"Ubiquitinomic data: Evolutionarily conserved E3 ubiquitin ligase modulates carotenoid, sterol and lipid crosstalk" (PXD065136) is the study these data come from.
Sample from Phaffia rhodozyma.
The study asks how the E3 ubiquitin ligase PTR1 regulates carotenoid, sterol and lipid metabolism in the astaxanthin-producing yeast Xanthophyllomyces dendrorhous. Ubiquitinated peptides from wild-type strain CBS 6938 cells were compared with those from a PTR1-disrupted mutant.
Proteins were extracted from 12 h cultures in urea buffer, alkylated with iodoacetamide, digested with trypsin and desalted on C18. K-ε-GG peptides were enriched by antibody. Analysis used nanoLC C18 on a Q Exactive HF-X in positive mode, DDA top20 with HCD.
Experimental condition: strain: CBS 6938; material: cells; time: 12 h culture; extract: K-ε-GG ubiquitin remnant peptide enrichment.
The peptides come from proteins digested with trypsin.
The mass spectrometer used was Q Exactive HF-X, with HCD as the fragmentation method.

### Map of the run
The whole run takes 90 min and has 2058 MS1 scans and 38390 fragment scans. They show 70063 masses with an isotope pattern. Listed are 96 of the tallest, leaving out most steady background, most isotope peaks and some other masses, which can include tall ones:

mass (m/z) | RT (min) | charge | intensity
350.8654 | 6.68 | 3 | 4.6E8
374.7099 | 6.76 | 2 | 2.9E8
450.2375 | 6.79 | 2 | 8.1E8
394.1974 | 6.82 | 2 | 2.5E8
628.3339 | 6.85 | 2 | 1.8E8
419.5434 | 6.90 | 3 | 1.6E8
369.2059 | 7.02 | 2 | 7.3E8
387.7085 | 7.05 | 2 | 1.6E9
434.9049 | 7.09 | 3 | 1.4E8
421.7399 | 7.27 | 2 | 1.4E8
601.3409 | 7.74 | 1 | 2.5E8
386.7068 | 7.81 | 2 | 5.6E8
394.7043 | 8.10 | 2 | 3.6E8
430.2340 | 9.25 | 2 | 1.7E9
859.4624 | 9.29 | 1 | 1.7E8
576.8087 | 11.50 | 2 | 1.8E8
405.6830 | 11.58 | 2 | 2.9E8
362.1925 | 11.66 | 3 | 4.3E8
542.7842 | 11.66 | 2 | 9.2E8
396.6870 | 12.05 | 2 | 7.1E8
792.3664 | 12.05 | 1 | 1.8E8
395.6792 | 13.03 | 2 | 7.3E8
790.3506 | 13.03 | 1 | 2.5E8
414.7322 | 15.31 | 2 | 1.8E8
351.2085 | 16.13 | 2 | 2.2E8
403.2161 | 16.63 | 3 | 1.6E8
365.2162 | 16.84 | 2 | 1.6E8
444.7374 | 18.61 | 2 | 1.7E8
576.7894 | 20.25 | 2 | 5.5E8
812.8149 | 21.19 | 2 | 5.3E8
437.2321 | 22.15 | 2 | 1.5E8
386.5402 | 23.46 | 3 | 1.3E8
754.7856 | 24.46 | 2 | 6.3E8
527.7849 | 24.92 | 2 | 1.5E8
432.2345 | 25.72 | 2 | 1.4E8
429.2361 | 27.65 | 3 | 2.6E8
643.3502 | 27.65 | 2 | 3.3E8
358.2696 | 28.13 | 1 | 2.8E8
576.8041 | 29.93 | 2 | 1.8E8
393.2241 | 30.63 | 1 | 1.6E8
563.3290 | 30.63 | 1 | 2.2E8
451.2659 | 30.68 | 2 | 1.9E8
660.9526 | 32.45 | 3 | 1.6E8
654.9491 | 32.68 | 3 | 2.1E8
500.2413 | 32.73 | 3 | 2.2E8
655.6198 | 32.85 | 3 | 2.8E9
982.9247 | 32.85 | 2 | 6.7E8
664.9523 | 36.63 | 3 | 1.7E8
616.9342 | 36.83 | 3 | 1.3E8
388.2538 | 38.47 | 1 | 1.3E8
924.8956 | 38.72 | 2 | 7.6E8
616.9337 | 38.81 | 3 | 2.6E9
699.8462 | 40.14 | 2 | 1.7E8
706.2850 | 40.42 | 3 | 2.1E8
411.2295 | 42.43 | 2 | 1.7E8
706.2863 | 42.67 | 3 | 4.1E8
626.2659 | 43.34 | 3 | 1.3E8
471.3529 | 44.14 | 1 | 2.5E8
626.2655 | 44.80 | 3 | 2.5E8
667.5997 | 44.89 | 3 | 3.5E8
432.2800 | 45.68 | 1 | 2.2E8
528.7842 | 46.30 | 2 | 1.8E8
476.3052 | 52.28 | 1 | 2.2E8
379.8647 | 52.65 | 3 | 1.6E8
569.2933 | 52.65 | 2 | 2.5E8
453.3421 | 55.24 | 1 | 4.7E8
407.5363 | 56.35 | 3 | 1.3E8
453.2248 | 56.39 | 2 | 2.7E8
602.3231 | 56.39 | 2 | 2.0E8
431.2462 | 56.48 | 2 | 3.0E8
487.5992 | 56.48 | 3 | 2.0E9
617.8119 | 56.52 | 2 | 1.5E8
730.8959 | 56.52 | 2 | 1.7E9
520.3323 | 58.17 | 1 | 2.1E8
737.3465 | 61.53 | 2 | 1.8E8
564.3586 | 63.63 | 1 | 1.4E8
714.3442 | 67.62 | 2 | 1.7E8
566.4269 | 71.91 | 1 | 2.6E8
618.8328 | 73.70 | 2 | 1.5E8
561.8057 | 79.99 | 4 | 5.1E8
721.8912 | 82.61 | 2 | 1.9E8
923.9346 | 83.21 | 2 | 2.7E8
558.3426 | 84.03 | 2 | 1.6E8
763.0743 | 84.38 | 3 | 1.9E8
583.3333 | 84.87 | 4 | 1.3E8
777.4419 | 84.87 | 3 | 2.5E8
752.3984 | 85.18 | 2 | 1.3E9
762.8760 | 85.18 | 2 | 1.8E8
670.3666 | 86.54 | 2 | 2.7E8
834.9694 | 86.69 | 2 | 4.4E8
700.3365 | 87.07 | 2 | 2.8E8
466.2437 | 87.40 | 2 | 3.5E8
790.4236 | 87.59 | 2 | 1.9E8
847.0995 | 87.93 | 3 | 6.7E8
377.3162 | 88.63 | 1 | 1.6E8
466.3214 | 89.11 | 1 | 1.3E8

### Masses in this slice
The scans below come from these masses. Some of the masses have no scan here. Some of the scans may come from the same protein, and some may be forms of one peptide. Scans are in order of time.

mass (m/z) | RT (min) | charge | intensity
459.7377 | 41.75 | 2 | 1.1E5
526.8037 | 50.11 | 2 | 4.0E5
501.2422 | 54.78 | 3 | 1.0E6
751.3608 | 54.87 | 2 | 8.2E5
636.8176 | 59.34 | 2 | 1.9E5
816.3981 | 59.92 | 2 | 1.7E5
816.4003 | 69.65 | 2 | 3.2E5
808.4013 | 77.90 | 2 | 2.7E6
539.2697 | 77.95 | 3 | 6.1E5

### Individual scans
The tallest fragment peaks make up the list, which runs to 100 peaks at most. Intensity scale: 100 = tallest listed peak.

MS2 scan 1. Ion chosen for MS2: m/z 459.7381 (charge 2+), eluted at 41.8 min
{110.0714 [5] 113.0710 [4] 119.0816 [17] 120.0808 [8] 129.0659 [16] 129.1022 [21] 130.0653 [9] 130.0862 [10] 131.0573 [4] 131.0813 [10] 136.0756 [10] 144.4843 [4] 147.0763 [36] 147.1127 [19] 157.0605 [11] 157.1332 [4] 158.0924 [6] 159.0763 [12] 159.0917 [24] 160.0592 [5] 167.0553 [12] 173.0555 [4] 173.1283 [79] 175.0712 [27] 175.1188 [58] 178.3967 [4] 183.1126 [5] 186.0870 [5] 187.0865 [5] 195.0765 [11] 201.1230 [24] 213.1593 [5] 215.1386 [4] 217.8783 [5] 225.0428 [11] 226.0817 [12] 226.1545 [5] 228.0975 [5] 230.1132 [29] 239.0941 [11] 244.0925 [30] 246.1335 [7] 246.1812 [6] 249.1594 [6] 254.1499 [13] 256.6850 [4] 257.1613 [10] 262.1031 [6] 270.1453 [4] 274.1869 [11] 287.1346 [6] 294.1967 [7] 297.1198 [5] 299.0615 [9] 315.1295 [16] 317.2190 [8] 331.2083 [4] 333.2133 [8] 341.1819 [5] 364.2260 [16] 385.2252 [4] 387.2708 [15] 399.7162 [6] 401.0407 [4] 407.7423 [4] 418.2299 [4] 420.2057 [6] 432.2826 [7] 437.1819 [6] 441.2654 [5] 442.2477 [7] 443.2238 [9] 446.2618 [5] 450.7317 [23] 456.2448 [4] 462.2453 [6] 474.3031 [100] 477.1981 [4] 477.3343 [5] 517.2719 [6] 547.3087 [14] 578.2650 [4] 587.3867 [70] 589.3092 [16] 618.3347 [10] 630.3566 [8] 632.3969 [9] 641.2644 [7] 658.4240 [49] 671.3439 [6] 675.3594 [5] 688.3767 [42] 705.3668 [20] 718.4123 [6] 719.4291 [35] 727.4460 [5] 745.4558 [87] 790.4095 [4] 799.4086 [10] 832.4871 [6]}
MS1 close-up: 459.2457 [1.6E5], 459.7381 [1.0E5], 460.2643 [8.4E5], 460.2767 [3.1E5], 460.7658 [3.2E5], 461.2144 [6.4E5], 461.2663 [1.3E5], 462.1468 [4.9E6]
Hits:
  QGWTEGLK, 90%
Labelled peaks: {"129.1022": "y1-H2O", "130.0862": "y1-NH3", "147.1127": "y1", "158.0924": "a2", "159.0917": "W immonium", "186.0870": "b2", "317.2190": "y3", "446.2618": "y4", "450.7317": "prec-H2O²⁺", "547.3087": "y5", "641.2644": "b6-H2O", "790.4095": "y7"}
Another precursor seems to contribute: SSSALSIVR [z=2] - b2 175.0712, y1 175.1188, b3 262.1031, y2 274.1869, y3 387.2708, y4 474.3031, y5 587.3867, y6 658.4240, y7 745.4558, y8 832.4871

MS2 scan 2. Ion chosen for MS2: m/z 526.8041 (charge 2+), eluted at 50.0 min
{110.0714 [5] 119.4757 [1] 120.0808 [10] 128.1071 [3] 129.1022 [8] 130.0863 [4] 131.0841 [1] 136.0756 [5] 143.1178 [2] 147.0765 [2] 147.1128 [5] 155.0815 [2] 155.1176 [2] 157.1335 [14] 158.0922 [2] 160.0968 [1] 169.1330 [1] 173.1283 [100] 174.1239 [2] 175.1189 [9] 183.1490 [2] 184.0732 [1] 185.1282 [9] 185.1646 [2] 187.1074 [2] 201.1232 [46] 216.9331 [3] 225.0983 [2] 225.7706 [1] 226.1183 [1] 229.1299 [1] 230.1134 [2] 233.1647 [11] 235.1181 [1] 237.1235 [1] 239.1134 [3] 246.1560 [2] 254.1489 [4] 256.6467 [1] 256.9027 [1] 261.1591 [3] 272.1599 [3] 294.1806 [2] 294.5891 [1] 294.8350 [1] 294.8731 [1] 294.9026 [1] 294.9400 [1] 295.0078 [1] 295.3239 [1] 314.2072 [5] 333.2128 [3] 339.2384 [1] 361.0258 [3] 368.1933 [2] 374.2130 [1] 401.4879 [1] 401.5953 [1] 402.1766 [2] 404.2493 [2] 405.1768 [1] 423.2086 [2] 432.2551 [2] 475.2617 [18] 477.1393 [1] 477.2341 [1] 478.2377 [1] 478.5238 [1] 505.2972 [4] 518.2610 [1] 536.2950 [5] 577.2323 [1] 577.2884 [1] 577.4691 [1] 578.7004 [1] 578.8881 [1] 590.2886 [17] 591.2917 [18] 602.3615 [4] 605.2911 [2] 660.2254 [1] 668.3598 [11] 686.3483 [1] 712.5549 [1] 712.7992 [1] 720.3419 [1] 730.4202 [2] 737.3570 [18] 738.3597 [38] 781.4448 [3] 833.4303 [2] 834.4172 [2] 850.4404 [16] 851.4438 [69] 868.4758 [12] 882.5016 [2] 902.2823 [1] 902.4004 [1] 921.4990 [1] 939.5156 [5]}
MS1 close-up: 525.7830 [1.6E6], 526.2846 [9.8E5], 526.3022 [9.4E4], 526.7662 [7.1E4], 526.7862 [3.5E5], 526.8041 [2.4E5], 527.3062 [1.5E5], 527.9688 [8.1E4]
Hits:
  LASLYTASVK, 99%
Labelled peaks: {"129.1022": "y1-H2O", "130.0863": "y1-NH3", "136.0756": "Y immonium", "147.1128": "y1", "157.1335": "a2", "185.1282": "b2", "254.1489": "b3-H2O", "272.1599": "b3", "333.2128": "y3", "404.2493": "y4", "505.2972": "y5", "668.3598": "y6", "781.4448": "y7", "851.4438": "y8-NH3", "868.4758": "y8", "921.4990": "y9-H2O", "939.5156": "y9"}

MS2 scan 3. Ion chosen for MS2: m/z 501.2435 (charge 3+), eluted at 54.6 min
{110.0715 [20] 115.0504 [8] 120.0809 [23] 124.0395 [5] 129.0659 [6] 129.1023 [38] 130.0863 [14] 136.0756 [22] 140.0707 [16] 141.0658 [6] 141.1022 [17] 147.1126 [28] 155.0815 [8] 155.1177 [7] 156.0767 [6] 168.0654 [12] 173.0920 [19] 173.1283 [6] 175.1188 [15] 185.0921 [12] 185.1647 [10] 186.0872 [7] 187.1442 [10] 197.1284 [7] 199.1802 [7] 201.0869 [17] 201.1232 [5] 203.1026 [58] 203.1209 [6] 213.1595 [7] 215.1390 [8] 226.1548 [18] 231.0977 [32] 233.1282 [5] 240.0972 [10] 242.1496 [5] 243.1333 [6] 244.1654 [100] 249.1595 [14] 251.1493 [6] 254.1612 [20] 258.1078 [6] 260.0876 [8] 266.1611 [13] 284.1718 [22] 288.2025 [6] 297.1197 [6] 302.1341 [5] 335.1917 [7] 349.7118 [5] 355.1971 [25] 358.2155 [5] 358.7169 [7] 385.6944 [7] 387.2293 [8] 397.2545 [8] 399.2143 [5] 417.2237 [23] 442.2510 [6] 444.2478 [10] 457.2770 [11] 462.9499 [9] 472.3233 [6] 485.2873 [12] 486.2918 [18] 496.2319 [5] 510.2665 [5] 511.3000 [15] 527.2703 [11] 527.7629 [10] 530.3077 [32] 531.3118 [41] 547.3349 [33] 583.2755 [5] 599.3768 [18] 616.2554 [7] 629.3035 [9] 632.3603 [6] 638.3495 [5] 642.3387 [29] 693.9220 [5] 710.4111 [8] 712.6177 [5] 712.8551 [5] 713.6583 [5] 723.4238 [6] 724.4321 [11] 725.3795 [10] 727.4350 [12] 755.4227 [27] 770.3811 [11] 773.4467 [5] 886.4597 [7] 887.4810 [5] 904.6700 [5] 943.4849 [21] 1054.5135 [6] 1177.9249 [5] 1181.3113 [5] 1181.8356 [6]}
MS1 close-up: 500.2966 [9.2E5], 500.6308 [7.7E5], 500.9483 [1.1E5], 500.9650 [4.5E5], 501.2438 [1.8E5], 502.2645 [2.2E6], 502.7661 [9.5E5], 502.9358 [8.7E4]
Hits:
  TEAEQGMLMNLHK, 99%
Labelled peaks: {"110.0715": "H immonium", "129.1023": "y1-H2O", "130.0863": "y1-NH3", "147.1126": "y1", "203.1026": "a2", "231.0977": "b2", "266.1611": "y2-H2O", "284.1718": "y2", "302.1341": "b3", "397.2545": "y3", "496.2319": "internal-MNLH", "511.3000": "y4", "527.7629": "y9-NH3²⁺", "616.2554": "b6", "642.3387": "y5", "755.4227": "y6", "886.4597": "y7", "943.4849": "y8", "1054.5135": "y9-NH3"}

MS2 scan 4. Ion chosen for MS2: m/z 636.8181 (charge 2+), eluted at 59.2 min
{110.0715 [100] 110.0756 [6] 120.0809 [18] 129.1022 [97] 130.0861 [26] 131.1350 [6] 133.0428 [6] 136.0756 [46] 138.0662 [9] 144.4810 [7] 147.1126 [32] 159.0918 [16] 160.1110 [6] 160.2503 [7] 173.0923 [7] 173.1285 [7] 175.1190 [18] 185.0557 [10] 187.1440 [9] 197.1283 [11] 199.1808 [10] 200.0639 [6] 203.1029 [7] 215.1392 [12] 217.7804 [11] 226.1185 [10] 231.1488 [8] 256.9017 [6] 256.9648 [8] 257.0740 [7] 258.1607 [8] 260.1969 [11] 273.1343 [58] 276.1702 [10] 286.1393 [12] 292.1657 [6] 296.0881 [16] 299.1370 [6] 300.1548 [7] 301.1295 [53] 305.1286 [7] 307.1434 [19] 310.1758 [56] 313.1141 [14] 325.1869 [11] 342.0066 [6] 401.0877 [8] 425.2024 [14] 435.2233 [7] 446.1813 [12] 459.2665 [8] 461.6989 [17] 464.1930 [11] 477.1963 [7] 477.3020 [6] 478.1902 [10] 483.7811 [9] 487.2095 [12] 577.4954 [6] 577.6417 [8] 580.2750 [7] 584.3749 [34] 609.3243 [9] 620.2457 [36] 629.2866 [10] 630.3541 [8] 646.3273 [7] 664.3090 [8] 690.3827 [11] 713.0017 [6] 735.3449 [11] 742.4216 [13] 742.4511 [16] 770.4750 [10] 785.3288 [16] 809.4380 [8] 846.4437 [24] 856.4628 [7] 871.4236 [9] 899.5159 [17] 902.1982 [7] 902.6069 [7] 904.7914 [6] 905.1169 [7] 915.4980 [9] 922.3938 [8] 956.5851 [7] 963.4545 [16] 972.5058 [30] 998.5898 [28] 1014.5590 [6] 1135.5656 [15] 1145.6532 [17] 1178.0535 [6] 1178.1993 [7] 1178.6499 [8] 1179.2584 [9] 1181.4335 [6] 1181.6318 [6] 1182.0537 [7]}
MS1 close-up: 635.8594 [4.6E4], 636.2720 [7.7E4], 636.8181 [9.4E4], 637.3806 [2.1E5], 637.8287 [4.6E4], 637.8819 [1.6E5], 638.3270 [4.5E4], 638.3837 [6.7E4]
Hits:
  HYYSIAIDYK, 99%
Labelled peaks: {"110.0715": "H immonium", "129.1022": "y1-H2O", "130.0861": "y1-NH3", "136.0756": "Y immonium", "147.1126": "y1", "273.1343": "a2", "292.1657": "y2-H2O", "300.1548": "internal-AID", "301.1295": "b2", "310.1758": "y2", "425.2024": "y3", "435.2233": "internal-YSIA", "446.1813": "b3-H2O", "464.1930": "b3", "609.3243": "y5", "664.3090": "b5", "735.3449": "b6", "809.4380": "y7", "963.4545": "b8", "972.5058": "y8", "1135.5656": "y9"}
Another precursor seems to contribute: KFVESVPQVLK [z=2] - y2 260.1969, b2 276.1702, y5 584.3749, b6 690.3827, y7 770.4750, y8 899.5159, b8 915.4980, y9 998.5898, b9 1014.5590, y10 1145.6532

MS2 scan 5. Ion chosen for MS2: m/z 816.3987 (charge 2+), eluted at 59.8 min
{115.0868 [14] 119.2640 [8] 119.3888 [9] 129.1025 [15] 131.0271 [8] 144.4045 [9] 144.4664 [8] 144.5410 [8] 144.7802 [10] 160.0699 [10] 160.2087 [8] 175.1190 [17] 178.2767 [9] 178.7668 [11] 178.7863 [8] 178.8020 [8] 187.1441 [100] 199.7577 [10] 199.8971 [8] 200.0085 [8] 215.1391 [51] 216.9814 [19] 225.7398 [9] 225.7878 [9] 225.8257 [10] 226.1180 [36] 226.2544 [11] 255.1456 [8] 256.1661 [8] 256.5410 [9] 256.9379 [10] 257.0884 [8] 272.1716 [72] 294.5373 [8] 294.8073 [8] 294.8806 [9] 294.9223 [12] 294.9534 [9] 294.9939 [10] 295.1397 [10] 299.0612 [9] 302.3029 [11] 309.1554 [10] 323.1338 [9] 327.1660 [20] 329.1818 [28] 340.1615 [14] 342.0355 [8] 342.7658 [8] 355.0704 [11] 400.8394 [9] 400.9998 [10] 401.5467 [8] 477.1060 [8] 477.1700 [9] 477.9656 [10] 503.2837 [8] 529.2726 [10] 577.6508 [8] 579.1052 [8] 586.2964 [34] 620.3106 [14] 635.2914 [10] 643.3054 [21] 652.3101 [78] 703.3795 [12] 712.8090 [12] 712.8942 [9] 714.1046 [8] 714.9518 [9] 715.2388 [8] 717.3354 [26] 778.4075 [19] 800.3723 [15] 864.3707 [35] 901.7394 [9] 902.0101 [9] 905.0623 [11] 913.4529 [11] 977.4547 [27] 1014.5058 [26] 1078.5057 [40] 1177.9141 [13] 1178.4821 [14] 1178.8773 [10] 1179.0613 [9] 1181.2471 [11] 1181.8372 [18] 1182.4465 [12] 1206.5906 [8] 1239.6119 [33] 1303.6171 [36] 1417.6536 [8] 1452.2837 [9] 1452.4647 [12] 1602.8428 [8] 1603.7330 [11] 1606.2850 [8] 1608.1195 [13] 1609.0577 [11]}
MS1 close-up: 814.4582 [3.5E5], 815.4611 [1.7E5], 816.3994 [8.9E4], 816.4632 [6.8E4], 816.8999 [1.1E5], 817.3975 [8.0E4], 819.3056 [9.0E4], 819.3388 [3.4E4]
Hits:
  TINPQTLM[Oxidation]MGQEPR, 98%
Labelled peaks: {"175.1190": "y1", "187.1441": "a2", "215.1391": "b2", "255.1456": "y2-NH3", "272.1716": "y2", "309.1554": "internal-PQT-H2O", "327.1660": "internal-PQT", "329.1818": "b3", "340.1615": "internal-NPQ", "529.2726": "y4", "586.2964": "y5", "620.3106": "y11-CH4SO²⁺", "643.3054": "y11-H2O²⁺", "652.3101": "y11²⁺", "717.3354": "y6", "800.3723": "y7-CH4SO", "864.3707": "y7", "913.4529": "y8-CH4SO", "977.4547": "y8", "1014.5058": "y9-CH4SO", "1078.5057": "y9", "1239.6119": "y11-CH4SO", "1303.6171": "y11", "1417.6536": "y12"}

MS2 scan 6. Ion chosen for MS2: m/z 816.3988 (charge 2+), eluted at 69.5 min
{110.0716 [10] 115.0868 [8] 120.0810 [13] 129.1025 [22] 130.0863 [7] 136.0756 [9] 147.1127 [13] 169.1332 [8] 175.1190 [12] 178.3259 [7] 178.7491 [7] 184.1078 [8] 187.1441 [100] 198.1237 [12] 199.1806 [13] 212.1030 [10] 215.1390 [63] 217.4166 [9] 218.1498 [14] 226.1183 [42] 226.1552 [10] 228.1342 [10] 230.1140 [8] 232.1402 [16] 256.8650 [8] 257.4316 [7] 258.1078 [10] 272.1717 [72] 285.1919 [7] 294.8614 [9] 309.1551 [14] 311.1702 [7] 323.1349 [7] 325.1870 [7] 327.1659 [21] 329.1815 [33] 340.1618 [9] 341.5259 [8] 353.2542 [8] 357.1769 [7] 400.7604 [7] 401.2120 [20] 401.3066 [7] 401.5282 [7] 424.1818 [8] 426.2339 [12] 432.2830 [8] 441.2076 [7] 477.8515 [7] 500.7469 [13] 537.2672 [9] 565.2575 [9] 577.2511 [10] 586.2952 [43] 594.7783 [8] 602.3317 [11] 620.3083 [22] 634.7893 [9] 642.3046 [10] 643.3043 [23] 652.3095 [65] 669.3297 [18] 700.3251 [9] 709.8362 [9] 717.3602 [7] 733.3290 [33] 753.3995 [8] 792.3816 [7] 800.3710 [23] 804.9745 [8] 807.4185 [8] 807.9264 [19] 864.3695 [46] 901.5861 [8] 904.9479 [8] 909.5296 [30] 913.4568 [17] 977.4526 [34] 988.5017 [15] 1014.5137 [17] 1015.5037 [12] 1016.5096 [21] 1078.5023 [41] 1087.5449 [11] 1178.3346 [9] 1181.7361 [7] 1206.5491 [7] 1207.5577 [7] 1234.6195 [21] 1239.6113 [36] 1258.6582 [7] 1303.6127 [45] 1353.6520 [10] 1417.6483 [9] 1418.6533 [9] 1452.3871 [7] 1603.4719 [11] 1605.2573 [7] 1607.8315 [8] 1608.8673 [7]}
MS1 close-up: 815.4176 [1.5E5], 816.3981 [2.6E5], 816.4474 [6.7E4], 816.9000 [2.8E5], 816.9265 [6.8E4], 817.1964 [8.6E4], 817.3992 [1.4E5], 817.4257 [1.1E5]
The same precursor as scan 5, but 10 min later. A modification may sit on another residue here, which would move the fragments between the two sites. Recurring here: scan 5's y2, y5, y7, y8, y9, y11, y11²⁺ and y12.
Hits:
  TINPQTLMM[Oxidation]GQEPR, 98%
Labelled peaks: {"175.1190": "y1", "184.1078": "internal-NP-CO", "187.1441": "a2", "198.1237": "internal-PQ-CO", "212.1030": "internal-NP", "215.1390": "b2", "226.1183": "internal-PQ", "228.1342": "internal-IN", "230.1140": "internal-QT", "258.1078": "internal-QE", "272.1717": "y2", "309.1551": "internal-PQT-H2O", "311.1702": "b3-H2O", "325.1870": "internal-INP", "327.1659": "internal-PQT", "329.1815": "b3", "340.1618": "internal-NPQ", "401.2120": "y3", "426.2339": "b4", "441.2076": "internal-NPQT", "537.2672": "b5-NH3", "586.2952": "y5", "594.7783": "y10-H2O²⁺", "620.3083": "y11-CH4SO²⁺", "643.3043": "y11-H2O²⁺", "652.3095": "y11²⁺", "669.3297": "y6-CH4SO", "700.3251": "y12-H2O²⁺", "733.3290": "y6", "800.3710": "y7-CH4SO", "864.3695": "y7", "913.4568": "y8-CH4SO", "977.4526": "y8", "1078.5023": "y9", "1206.5491": "y10", "1207.5577": "y10 isotope", "1239.6113": "y11-CH4SO", "1303.6127": "y11", "1353.6520": "y12-CH4SO", "1417.6483": "y12", "1418.6533": "y12 isotope"}

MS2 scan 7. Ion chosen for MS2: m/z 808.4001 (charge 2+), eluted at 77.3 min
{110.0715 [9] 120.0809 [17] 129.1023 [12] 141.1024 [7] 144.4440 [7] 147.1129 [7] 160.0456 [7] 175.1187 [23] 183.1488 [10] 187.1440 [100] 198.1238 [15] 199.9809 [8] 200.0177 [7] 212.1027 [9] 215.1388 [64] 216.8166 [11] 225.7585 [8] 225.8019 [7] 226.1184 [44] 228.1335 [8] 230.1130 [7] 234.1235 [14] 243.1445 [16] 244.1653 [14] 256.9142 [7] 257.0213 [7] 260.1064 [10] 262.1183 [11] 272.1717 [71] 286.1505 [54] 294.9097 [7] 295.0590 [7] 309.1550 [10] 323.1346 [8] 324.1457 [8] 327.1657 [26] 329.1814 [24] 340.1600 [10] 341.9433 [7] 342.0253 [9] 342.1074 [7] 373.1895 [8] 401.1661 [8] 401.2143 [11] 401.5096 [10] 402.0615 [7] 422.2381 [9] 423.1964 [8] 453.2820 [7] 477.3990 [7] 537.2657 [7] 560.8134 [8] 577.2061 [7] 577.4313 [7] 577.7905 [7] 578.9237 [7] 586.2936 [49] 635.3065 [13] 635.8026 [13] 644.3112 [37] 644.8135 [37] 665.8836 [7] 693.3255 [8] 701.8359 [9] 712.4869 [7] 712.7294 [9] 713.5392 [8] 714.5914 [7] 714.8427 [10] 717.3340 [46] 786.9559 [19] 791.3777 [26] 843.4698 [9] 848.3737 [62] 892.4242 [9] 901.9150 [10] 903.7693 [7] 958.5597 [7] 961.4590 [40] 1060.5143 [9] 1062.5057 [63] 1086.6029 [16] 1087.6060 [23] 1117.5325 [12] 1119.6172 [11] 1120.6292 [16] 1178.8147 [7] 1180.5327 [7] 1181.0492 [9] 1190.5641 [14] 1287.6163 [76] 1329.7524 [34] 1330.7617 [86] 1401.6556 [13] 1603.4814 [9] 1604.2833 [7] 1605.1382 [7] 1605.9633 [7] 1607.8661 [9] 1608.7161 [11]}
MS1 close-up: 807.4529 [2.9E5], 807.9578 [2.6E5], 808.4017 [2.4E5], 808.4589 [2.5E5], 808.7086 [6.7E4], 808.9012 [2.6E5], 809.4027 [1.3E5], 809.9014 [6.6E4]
Relative to scan 5, this peptide measures about 16.00 Da lighter. The peaks in common include scan 5's b2, b3, y1, y2, y5 and y6. Moved by the same mass, divided by the ion's charge: scan 5's y7 to 848.3737, y8 to 961.4590, y9 to 1062.5057, y11 to 1287.6163, y11²⁺ to 644.3112.
Hits:
  TINPQTLMMGQEPR, 99%
Labelled peaks: {"175.1187": "y1", "187.1440": "a2", "198.1238": "internal-PQ-CO", "212.1027": "internal-NP", "215.1388": "b2", "226.1184": "internal-PQ", "228.1335": "internal-IN", "230.1130": "internal-QT", "272.1717": "y2", "309.1550": "internal-PQT-H2O", "327.1657": "internal-PQT", "329.1814": "b3", "340.1600": "internal-NPQ", "401.2143": "y3", "537.2657": "b5-NH3", "586.2936": "y5", "635.3065": "y11-H2O²⁺", "635.8026": "y11-NH3²⁺", "644.3112": "y11²⁺", "644.8135": "y11²⁺ isotope", "717.3340": "y6", "848.3737": "y7", "961.4590": "y8", "1062.5057": "y9", "1190.5641": "y10", "1287.6163": "y11", "1401.6556": "y12"}

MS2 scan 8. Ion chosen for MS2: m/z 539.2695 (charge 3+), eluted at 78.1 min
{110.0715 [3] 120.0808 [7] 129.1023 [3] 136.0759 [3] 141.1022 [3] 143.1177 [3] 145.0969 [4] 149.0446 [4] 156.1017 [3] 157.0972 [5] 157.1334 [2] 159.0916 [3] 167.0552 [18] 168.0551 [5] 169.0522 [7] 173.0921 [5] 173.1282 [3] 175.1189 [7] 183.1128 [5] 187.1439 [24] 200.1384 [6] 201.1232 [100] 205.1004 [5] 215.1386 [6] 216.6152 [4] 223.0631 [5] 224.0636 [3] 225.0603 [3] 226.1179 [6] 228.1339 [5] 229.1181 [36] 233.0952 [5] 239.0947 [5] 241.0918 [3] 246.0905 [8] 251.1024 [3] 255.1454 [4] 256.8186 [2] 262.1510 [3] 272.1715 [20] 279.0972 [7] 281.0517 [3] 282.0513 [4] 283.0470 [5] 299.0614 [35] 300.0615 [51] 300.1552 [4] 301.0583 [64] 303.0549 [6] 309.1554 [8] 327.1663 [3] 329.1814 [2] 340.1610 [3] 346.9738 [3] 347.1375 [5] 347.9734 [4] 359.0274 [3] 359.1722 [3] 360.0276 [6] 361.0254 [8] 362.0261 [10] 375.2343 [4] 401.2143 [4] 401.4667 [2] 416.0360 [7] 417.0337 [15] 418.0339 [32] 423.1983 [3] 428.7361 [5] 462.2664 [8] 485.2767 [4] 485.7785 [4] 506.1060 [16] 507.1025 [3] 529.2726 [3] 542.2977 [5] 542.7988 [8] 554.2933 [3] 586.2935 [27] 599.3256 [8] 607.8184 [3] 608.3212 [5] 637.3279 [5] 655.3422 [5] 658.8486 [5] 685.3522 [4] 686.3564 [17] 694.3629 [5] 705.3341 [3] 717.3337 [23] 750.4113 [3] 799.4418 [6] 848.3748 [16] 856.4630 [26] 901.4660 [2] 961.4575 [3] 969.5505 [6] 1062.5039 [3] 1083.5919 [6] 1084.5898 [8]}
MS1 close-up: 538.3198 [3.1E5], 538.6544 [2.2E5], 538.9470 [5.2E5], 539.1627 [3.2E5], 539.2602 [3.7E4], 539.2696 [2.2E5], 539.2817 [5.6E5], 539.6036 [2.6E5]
Same neutral mass as scan 7, at another charge. Recurring here: that scan's y1, y2, y3, y5, y6, y7, y8 and y9.
Hits:
  TINPQTLMMGQEPR, 99%
Labelled peaks: {"175.1189": "y1", "187.1439": "a2", "215.1386": "b2", "255.1454": "y2-NH3", "272.1715": "y2", "329.1814": "b3", "359.1722": "y6²⁺", "401.2143": "y3", "529.2726": "y4", "554.2933": "b5", "586.2935": "y5", "637.3279": "b6-H2O", "655.3422": "b6", "717.3337": "y6", "750.4113": "b7-H2O", "848.3748": "y7", "961.4575": "y8", "1062.5039": "y9"}

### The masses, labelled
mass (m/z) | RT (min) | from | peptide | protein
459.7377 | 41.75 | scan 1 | QGWTEGLK | Mov34-domain-containing protein (A0A0F7SYE1)
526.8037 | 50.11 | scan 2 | LASLYTASVK | Mov34-domain-containing protein (A0A0F7SYE1)
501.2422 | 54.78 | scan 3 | TEAEQGMLMNLHK | Mov34-domain-containing protein (A0A0F7SYE1)
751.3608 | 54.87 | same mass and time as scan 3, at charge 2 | TEAEQGMLMNLHK | Mov34-domain-containing protein (A0A0F7SYE1)
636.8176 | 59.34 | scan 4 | HYYSIAIDYK | Mov34-domain-containing protein (A0A0F7SYE1)
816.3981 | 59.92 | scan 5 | TINPQTLM[Oxidation]MGQEPR | Mov34-domain-containing protein (A0A0F7SYE1)
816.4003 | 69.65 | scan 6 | TINPQTLMM[Oxidation]GQEPR | Mov34-domain-containing protein (A0A0F7SYE1)
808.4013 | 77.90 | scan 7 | TINPQTLMMGQEPR | Mov34-domain-containing protein (A0A0F7SYE1)
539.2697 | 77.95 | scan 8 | TINPQTLMMGQEPR | Mov34-domain-containing protein (A0A0F7SYE1)

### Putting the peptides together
- Scans 1, 2, 3, 4, 5, 6, 7 and 8: 5 peptides of Mov34-domain-containing protein (A0A0F7SYE1, Phaffia rhodozyma). These scans cover residues 163-176, 200-209, 211-231 and 252-261 of its 309 residues.